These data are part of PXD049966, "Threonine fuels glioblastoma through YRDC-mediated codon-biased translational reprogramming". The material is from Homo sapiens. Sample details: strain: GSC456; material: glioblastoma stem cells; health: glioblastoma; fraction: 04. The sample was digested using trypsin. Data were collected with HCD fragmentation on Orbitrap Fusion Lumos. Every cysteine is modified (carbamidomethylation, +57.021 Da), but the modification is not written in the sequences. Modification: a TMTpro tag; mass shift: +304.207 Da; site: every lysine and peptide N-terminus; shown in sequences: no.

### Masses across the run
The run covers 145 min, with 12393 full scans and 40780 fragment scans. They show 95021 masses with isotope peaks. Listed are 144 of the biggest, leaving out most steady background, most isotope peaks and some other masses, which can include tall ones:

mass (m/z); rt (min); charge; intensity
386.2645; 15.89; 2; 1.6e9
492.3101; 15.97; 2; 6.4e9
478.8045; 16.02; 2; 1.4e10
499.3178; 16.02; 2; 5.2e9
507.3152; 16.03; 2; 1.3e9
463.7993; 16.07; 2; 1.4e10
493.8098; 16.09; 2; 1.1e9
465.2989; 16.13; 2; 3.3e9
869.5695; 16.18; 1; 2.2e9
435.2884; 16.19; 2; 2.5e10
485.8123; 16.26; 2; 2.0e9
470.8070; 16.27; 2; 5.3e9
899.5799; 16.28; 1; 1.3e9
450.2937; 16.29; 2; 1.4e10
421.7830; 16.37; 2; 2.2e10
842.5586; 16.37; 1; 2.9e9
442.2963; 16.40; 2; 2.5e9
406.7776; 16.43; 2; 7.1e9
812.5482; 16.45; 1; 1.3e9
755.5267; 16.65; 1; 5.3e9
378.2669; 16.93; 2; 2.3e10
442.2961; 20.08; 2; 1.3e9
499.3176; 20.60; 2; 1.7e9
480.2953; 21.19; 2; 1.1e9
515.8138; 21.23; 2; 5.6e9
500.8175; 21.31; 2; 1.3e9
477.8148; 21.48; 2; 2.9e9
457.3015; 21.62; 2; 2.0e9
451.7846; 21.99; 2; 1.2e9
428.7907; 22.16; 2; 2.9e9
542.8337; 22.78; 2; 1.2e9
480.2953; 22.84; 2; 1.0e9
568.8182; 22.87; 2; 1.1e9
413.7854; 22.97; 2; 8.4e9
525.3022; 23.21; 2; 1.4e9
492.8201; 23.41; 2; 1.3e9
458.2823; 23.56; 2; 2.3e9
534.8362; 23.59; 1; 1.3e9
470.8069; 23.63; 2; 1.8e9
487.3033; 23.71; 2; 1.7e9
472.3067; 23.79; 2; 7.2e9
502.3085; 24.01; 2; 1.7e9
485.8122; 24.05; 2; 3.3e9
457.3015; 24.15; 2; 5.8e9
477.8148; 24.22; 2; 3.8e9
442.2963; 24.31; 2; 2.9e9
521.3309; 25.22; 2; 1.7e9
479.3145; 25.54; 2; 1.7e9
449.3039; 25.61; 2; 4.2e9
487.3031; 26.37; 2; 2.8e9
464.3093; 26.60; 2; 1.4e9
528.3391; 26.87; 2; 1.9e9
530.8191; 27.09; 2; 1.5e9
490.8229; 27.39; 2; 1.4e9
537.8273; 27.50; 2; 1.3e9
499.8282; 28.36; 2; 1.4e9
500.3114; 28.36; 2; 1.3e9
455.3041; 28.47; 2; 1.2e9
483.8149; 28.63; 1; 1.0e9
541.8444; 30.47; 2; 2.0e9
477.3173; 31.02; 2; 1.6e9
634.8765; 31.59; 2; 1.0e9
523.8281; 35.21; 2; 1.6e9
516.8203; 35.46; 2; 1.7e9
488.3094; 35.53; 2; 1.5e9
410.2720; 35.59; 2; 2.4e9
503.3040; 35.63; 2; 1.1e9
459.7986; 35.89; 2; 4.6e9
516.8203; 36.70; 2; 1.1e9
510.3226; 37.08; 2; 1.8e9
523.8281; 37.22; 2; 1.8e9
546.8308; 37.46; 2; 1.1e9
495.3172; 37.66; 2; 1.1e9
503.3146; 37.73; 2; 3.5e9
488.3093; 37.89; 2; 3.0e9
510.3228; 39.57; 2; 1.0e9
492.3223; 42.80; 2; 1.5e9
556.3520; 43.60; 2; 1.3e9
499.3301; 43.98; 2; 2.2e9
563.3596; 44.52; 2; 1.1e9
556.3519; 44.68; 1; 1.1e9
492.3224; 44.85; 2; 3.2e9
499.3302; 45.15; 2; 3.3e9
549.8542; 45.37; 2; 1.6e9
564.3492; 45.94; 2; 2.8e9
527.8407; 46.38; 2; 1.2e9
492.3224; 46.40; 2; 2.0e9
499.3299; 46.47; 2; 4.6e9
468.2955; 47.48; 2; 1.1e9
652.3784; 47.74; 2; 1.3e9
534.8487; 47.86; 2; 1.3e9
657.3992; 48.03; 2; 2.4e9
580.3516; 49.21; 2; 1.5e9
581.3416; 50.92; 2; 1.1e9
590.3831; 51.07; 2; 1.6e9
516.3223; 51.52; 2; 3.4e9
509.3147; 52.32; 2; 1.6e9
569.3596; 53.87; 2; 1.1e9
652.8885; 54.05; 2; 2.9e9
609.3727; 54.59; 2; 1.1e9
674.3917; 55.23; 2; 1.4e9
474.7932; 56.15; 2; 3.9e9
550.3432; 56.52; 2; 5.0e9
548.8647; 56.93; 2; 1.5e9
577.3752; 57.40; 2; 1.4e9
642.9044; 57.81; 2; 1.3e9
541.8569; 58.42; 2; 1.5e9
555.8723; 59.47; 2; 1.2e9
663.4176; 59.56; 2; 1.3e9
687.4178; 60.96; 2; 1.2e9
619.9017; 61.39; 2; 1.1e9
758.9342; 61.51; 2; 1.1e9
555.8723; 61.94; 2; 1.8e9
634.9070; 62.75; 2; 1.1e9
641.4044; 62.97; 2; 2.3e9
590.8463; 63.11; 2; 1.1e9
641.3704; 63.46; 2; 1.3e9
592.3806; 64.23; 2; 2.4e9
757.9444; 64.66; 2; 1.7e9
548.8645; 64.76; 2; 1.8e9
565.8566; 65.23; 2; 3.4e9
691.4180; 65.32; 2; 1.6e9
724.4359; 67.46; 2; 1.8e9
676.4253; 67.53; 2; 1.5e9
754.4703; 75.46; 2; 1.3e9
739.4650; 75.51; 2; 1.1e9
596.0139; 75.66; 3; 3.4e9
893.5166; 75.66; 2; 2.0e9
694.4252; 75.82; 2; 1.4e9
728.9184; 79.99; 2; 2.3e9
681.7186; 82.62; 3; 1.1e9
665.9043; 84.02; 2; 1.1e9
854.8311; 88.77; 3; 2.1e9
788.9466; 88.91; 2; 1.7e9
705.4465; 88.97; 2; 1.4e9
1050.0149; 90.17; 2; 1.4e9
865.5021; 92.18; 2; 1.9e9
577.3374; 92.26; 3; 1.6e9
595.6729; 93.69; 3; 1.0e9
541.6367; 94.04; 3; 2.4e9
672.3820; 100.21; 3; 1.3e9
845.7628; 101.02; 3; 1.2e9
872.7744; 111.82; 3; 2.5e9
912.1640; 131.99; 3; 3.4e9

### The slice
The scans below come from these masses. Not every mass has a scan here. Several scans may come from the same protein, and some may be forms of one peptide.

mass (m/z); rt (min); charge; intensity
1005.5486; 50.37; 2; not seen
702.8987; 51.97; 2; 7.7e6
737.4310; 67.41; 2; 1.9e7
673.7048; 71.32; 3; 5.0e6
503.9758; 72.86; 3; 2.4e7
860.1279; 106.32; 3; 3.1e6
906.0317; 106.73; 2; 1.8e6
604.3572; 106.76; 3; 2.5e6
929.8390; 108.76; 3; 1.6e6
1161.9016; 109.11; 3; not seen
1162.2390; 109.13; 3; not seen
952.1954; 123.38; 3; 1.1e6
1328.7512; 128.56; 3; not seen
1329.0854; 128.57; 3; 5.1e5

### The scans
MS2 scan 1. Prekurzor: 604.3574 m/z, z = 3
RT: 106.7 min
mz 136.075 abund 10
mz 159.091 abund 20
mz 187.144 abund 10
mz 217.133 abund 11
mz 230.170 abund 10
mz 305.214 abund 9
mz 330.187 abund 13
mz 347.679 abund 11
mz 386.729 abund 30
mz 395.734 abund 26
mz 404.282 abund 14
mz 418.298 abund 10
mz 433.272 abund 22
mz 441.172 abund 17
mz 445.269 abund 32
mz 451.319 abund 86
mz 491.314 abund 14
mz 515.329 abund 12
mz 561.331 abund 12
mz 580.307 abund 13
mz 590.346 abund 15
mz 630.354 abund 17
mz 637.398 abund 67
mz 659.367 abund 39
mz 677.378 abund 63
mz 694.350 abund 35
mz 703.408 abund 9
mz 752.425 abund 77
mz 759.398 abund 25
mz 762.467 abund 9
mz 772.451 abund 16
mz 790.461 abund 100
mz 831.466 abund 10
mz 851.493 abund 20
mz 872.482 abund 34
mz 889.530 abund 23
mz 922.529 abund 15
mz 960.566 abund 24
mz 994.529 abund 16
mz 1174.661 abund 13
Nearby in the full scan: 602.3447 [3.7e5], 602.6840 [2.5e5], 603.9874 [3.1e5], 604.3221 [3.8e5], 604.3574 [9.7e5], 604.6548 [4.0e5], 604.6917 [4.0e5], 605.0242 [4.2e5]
Annotated peaks:
159.09  immonium W
305.21  intact tag
451.32  y1
590.35  b3
637.40  y2
659.37  b4-H2O
677.38  b4
752.43  y3
762.47  a5
772.45  b5-H2O
790.46  b5
851.49  y4
889.53  b6
922.53  y5
960.57  b7
1174.66  b9
Call: GVESIVAVDWK (confident)
Source protein: Eukaryotic translation initiation factor 2D (EIF2D, P41214)
Apparently also in the isolation window: QM[+15.9949]NPFIEDILNR [z=3] - y4 515.33, b2 580.31, y5 630.35, b3 694.35, y6 759.40, y7 872.48

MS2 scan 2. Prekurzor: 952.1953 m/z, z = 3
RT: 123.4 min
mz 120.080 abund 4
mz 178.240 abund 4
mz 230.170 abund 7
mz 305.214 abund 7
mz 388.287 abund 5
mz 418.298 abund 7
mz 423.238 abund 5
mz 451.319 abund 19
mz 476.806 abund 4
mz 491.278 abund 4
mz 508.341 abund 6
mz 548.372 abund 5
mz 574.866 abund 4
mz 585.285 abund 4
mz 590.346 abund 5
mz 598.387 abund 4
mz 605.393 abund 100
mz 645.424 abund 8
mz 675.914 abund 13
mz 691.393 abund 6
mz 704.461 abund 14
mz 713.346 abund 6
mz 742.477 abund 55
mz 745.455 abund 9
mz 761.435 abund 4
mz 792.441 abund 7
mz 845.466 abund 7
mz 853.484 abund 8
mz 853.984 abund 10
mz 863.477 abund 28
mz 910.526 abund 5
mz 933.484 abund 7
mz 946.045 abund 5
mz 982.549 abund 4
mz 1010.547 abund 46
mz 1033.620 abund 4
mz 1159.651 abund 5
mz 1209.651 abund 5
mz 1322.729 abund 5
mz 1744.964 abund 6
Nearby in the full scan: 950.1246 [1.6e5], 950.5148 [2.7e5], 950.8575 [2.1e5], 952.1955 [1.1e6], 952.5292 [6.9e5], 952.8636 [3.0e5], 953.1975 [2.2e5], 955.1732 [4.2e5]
Annotated peaks:
120.08  immonium F
305.21  intact tag
451.32  y1
491.28  b2
508.34  y2
585.29  int(PTLGTD)
590.35  b3
605.39  y3
691.39  b4
704.46  y4
792.44  b5
845.47  b6-H2O
863.48  b6
982.55  a7
1010.55  b7
1033.62  y7
Call: ADVTTAFPTLGTDQVSELVPGK (confident)
Source protein: Eukaryotic translation initiation factor 2D (EIF2D, P41214)

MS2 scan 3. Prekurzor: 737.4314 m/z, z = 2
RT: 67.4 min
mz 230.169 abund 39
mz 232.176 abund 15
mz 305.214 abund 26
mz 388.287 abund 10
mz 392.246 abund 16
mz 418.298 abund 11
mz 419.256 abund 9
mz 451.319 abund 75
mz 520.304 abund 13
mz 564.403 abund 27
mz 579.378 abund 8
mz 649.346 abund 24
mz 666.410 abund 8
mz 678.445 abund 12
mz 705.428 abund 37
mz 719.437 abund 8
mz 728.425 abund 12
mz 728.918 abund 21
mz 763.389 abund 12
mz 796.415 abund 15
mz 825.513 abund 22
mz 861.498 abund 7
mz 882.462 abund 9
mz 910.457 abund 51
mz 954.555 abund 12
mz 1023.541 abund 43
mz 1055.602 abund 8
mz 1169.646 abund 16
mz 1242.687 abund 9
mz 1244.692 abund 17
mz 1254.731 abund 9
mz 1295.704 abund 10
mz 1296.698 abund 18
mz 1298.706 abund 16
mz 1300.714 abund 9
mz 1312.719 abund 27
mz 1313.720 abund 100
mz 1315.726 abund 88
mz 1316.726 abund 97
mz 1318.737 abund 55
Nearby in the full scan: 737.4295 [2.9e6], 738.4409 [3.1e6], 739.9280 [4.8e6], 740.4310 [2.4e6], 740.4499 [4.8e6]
Annotated peaks:
305.21  intact tag
419.26  b1
451.32  y1
520.30  b2
564.40  y2
649.35  b3
728.43  precursor-H2O 2+
728.92  precursor-NH3 2+
763.39  b4
825.51  y4
882.46  a5
910.46  b5
954.56  y5
1023.54  b6
1055.60  y6
Call: NTENFLK (confident)
Source protein: Dystonin (DST, Q03001)

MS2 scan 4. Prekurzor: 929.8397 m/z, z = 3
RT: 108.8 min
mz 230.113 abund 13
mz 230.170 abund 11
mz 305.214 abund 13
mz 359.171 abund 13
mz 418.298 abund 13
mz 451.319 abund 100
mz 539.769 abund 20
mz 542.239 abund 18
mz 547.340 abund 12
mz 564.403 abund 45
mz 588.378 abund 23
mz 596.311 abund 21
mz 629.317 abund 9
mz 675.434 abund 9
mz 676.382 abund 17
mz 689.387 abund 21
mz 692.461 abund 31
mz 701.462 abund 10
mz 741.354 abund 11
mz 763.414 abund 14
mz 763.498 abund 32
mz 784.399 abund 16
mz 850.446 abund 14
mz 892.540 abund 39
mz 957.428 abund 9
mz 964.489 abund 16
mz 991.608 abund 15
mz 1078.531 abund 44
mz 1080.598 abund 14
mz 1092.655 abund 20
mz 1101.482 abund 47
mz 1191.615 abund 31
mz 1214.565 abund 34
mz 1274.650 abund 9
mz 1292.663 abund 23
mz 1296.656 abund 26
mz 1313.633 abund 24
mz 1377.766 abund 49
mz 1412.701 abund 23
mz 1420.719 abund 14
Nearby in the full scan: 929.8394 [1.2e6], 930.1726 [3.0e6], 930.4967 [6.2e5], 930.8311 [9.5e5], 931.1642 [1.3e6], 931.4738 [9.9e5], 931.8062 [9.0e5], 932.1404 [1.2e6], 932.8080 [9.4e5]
Annotated peaks:
230.11  int(TQ)
305.21  intact tag
418.30  b1
451.32  y1
547.34  b2
564.40  y2
675.43  y3-NH3
676.38  b3
692.46  y3
763.41  b4
763.50  y4
850.45  b5
892.54  y5
964.49  b6
991.61  y6
1078.53  b7
1092.66  y7
1191.62  b8
1274.65  b9-H2O
1292.66  b9
1420.72  b10
Call: LEESSNNLTQFQTVEAQLK (confident)
Source protein: Dystonin (DST, Q03001)
Apparently also in the isolation window: EFCTDSGLVVPSISYELHK [z=3] - y2 588.38, y3 701.46, b3 741.35, b5 957.43, y6 1080.60, b7 1101.48, b8 1214.57, b9 1313.63, y9 1377.77, b10 1412.70

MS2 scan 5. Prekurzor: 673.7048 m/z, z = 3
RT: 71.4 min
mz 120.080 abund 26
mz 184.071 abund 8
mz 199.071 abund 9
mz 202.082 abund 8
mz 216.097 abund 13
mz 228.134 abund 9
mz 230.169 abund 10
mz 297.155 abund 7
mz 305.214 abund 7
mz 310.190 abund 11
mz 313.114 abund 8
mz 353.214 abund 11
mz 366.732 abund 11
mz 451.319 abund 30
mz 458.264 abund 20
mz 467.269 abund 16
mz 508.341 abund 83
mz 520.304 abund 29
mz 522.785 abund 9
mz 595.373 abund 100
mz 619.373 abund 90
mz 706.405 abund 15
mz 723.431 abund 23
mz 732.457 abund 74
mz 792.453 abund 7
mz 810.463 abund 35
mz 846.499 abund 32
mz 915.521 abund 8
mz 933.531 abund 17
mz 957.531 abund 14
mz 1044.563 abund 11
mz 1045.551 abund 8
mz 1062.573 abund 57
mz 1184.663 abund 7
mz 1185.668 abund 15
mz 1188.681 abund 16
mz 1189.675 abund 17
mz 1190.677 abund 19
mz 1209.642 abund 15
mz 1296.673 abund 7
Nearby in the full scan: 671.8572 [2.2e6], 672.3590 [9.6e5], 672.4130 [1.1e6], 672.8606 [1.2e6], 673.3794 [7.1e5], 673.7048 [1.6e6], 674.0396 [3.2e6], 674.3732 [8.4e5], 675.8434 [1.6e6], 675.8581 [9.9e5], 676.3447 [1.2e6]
Annotated peaks:
120.08  immonium F
184.07  int(NS-H2O)
202.08  int(NS)
216.10  int(SQ)
228.13  int(IN)
305.21  intact tag
353.21  y4-H2O 2+
451.32  y1
508.34  y2
520.30  b2
595.37  y3
619.37  b3
706.41  y4-NH3
723.43  y4
732.46  b4
792.45  y5-H2O
810.46  y5
846.50  b5
915.52  b6-H2O
933.53  b6
957.53  y6
1044.56  b7-H2O
1045.55  b7-NH3
1062.57  b7
1209.64  b8
1296.67  b9
Call: NTVINSEFSQSGK (confident)
Source protein: Dystonin (DST, Q03001)

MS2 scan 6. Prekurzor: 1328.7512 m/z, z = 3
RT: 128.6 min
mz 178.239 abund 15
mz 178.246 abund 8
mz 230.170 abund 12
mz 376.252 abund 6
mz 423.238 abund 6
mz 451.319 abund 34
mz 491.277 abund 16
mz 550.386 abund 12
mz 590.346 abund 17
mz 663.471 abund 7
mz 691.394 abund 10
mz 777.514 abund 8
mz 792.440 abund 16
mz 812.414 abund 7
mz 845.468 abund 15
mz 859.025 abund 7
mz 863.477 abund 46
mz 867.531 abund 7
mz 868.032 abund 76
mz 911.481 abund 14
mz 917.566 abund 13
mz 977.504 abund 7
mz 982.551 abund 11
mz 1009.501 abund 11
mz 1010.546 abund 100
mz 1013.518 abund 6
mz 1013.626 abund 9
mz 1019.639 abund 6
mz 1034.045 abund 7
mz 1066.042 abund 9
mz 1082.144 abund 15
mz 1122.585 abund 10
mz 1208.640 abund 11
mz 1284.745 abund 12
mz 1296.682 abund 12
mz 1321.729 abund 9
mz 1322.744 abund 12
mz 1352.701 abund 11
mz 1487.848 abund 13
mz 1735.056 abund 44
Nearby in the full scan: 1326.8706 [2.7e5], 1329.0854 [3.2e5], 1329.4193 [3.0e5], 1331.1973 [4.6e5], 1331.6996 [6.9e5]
Compared with scan 2, the neutral mass is about 1129.67 Da heavier. Shared peaks include that scan's b2, b3, b4, b5, b6, b7 and y1. Shifted by that mass: that scan's y3 to 1735.06 (y10 here).
Annotated peaks:
376.25  b1
451.32  y1
491.28  b2
550.39  y2
590.35  b3
663.47  y3
691.39  b4
777.51  y4
792.44  b5
845.47  b6-H2O
859.03  y10-H2O 2+
863.48  b6
868.03  y10 2+
917.57  y11 2+
982.55  a7
1010.55  b7
1019.64  y6
1082.14  y14 2+
1208.64  b9
1321.73  b10
1322.74  precursor-H2O 3+
1487.85  y22 2+
1735.06  y10
Call: ADVTTAFPTLGTDQVSELVPGKEELNIVK (confident)
Source protein: Eukaryotic translation initiation factor 2D (EIF2D, P41214)

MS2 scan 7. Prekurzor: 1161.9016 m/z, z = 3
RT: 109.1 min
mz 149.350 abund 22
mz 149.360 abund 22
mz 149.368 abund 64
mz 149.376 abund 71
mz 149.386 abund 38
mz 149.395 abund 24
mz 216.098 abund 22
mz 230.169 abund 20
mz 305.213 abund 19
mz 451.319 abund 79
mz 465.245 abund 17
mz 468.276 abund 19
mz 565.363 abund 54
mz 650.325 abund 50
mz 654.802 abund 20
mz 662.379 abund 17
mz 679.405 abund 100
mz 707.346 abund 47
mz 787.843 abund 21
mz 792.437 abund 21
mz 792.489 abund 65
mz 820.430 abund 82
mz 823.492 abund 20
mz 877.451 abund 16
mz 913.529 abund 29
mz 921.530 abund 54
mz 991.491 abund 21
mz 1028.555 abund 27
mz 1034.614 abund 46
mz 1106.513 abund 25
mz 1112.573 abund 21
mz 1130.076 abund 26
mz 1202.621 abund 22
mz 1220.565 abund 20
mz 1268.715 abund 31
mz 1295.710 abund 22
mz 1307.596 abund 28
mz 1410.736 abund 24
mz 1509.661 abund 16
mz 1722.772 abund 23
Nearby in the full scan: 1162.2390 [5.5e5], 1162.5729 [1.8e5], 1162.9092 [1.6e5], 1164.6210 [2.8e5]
Annotated peaks:
216.10  int(NT)
305.21  intact tag
451.32  y1
465.25  b1
565.36  y2
650.33  b3
662.38  y3-NH3
679.41  y3
707.35  b4
792.44  a5
792.49  y4
820.43  b5
877.45  b6
921.53  y5
991.49  b7
1034.61  y6
1106.51  b8
1220.57  b9
1268.72  y8
1307.60  b10
Call: CANGLGNDNSSNTLNTDYSFLEINNK (confident)
Source protein: Dystonin (DST, Q03001)

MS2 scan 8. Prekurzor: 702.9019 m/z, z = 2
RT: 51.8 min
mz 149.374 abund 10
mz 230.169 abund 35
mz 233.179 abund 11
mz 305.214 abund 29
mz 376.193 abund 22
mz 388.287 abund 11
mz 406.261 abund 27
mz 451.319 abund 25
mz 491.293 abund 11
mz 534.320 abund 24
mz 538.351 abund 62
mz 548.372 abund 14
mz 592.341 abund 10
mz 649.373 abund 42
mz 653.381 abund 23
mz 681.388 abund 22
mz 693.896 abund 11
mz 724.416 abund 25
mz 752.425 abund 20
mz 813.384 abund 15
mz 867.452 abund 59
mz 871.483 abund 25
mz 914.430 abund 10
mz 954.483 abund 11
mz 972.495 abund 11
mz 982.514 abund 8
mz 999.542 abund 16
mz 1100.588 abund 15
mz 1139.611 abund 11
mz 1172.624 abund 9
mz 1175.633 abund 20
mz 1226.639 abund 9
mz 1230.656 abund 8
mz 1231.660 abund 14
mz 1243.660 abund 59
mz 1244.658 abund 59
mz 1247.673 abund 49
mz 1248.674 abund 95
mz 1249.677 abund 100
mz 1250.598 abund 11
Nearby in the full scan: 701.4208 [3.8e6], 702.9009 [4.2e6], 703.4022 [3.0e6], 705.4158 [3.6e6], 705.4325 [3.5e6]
Annotated peaks:
305.21  intact tag
406.26  b1
451.32  y1
534.32  b2
538.35  y2
653.38  y3
681.39  b3
693.90  precursor-H2O 2+
724.42  y4
752.43  b4
867.45  b5
871.48  y5
954.48  b6
982.51  y6-NH3
999.54  y6
Call: TQFADSK (confident)
Source protein: Dystonin (DST, Q03001)

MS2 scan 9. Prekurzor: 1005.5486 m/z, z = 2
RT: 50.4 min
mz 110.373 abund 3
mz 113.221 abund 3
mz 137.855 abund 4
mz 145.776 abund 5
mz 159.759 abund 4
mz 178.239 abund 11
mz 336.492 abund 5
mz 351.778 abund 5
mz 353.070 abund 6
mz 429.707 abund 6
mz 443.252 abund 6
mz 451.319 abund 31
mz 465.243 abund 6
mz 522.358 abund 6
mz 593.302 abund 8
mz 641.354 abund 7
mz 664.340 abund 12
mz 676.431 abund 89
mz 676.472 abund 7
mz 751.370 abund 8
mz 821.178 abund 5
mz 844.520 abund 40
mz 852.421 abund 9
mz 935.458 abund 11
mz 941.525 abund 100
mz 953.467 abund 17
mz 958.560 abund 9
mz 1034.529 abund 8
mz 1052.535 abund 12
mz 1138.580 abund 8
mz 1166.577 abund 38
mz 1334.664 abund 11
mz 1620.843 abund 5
Annotated peaks:
451.32  y1
465.24  b1
522.36  y2
593.30  b2
664.34  b3
676.43  y4
751.37  b4
844.52  y6
852.42  b5
935.46  b6-H2O
953.47  b6
958.56  y7
1034.53  b7-H2O
1052.54  b7
1138.58  a8
1166.58  b8
1334.66  b10
Call: CQASTTVNPAPGAK (confident)
Source protein: Eukaryotic translation initiation factor 2D (EIF2D, P41214)

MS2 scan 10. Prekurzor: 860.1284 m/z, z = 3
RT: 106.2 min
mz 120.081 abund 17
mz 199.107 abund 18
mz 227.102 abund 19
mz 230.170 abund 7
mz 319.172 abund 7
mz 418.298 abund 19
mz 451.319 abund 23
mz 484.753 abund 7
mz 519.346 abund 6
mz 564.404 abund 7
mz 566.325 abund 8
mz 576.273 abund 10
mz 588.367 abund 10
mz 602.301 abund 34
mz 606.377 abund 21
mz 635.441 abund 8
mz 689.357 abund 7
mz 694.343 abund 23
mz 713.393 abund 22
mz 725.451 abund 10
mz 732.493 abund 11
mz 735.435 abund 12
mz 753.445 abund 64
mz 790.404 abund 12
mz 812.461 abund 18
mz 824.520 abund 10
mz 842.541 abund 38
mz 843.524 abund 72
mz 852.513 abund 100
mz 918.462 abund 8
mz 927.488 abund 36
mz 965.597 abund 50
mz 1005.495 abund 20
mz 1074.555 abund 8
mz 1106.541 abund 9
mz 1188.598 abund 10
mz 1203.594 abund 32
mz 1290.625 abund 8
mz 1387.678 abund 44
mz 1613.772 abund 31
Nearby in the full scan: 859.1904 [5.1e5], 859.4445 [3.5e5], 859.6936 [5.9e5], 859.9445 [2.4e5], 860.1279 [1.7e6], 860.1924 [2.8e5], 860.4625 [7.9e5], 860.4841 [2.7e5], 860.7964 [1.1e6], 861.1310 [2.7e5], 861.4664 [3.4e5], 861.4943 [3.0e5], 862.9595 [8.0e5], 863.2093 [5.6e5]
Annotated peaks:
120.08  immonium F
199.11  int(PT)
227.10  int(PE)
319.17  y3
418.30  b1
519.35  b2
576.27  y5
588.37  b3-H2O
602.30  y11 2+
606.38  b3
689.36  y6
694.34  y13 2+
725.45  a4
735.44  b4-H2O
753.45  b4
790.40  y7
824.52  a5
852.51  b5
918.46  y8
965.60  b6
1005.50  y9
1106.54  y10
1203.59  y11
1290.63  y12
1387.68  y13
1613.77  y15
Call: ITSFVIPEPSPTSQTIQEGSR (confident)
Source protein: Eukaryotic translation initiation factor 2D (EIF2D, P41214)

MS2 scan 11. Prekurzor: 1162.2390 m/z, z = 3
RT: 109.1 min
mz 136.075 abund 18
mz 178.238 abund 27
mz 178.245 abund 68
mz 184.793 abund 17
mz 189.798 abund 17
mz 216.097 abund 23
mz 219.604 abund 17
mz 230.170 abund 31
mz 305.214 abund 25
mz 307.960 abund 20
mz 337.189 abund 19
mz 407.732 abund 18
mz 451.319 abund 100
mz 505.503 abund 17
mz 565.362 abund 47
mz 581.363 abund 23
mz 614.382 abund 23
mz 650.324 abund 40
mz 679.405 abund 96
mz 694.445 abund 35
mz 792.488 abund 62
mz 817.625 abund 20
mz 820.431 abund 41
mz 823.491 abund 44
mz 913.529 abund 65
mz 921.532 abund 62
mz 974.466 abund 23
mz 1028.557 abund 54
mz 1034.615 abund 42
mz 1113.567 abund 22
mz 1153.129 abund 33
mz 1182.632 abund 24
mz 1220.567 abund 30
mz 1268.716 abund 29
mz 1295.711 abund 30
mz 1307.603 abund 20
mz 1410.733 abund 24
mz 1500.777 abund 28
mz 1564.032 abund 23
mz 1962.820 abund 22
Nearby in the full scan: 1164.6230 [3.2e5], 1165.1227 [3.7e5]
Annotated peaks:
136.08  immonium Y
216.10  int(NT)
305.21  intact tag
451.32  y1
565.36  y2
650.32  b3
679.41  y3
792.49  y4
820.43  b5
921.53  y5
974.47  b7-NH3
1034.62  y6
1220.57  b9
1268.72  y8
1307.60  b10
Call: CANGLGNDNSSNTLNTDYSFLEINNK picked at isotope +1 (fairly confident)
Source protein: Dystonin (DST, Q03001)

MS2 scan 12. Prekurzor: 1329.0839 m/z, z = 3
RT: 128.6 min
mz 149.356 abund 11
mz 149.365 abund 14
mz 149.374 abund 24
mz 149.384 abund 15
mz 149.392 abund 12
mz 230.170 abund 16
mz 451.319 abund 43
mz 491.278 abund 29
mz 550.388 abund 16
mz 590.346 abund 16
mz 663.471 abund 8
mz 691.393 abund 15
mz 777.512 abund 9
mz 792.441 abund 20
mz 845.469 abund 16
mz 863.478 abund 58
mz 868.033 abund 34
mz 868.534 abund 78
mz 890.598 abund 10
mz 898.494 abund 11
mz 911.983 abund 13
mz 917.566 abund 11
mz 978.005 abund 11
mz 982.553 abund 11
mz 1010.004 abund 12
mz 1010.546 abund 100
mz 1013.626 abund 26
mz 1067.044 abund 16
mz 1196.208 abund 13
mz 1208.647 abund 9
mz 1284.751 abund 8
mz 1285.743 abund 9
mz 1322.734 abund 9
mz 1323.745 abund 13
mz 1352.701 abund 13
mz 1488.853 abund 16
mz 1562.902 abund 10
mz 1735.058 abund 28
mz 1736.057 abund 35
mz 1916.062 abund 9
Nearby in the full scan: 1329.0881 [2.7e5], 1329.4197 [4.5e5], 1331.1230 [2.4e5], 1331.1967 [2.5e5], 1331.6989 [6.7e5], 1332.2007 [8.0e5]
Annotated peaks:
451.32  y1
491.28  b2
550.39  y2
590.35  b3
663.47  y3
691.39  b4
777.51  y4
792.44  b5
845.47  b6-H2O
863.48  b6
868.03  y10 2+
868.53  y10 2+ M+1
890.60  y5
917.57  y11 2+
982.55  a7
1010.55  b7
1208.65  b9
1322.73  precursor-H2O 3+
1323.75  y19-NH3 2+
1735.06  y10
1736.06  y10 M+1
Call: ADVTTAFPTLGTDQVSELVPGKEELNIVK picked at isotope +1 (confident)
Source protein: Eukaryotic translation initiation factor 2D (EIF2D, P41214)

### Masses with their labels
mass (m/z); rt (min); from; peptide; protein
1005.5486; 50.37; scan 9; CQASTTVNPAPGAK; EIF2D
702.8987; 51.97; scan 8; TQFADSK; DST
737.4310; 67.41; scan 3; NTENFLK; DST
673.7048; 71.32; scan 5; NTVINSEFSQSGK; DST
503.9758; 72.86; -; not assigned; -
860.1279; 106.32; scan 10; ITSFVIPEPSPTSQTIQEGSR; EIF2D
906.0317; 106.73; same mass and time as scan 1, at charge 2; GVESIVAVDWK; EIF2D
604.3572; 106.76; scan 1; GVESIVAVDWK; EIF2D
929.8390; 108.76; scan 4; LEESSNNLTQFQTVEAQLK; DST
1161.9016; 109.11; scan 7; CANGLGNDNSSNTLNTDYSFLEINNK; DST
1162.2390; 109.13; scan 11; CANGLGNDNSSNTLNTDYSFLEINNK picked at isotope +1; DST
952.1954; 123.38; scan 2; ADVTTAFPTLGTDQVSELVPGK; EIF2D
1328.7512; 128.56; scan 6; ADVTTAFPTLGTDQVSELVPGKEELNIVK; EIF2D
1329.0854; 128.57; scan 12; ADVTTAFPTLGTDQVSELVPGKEELNIVK picked at isotope +1; EIF2D

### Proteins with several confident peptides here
- Scans 1, 2, 6, 9, 10 and 12: 5 peptides of Eukaryotic translation initiation factor 2D (EIF2D, P41214). These scans cover residues 24-52, 338-348, 352-372 and 528-541 of its 584 residues.
- Scans 3, 4, 5, 7, 8 and 11: 5 peptides of Dystonin (DST, Q03001). These scans cover residues 2098-2110, 3083-3108, 3706-3712, 4620-4638 and 7480-7486 of its 7570 residues.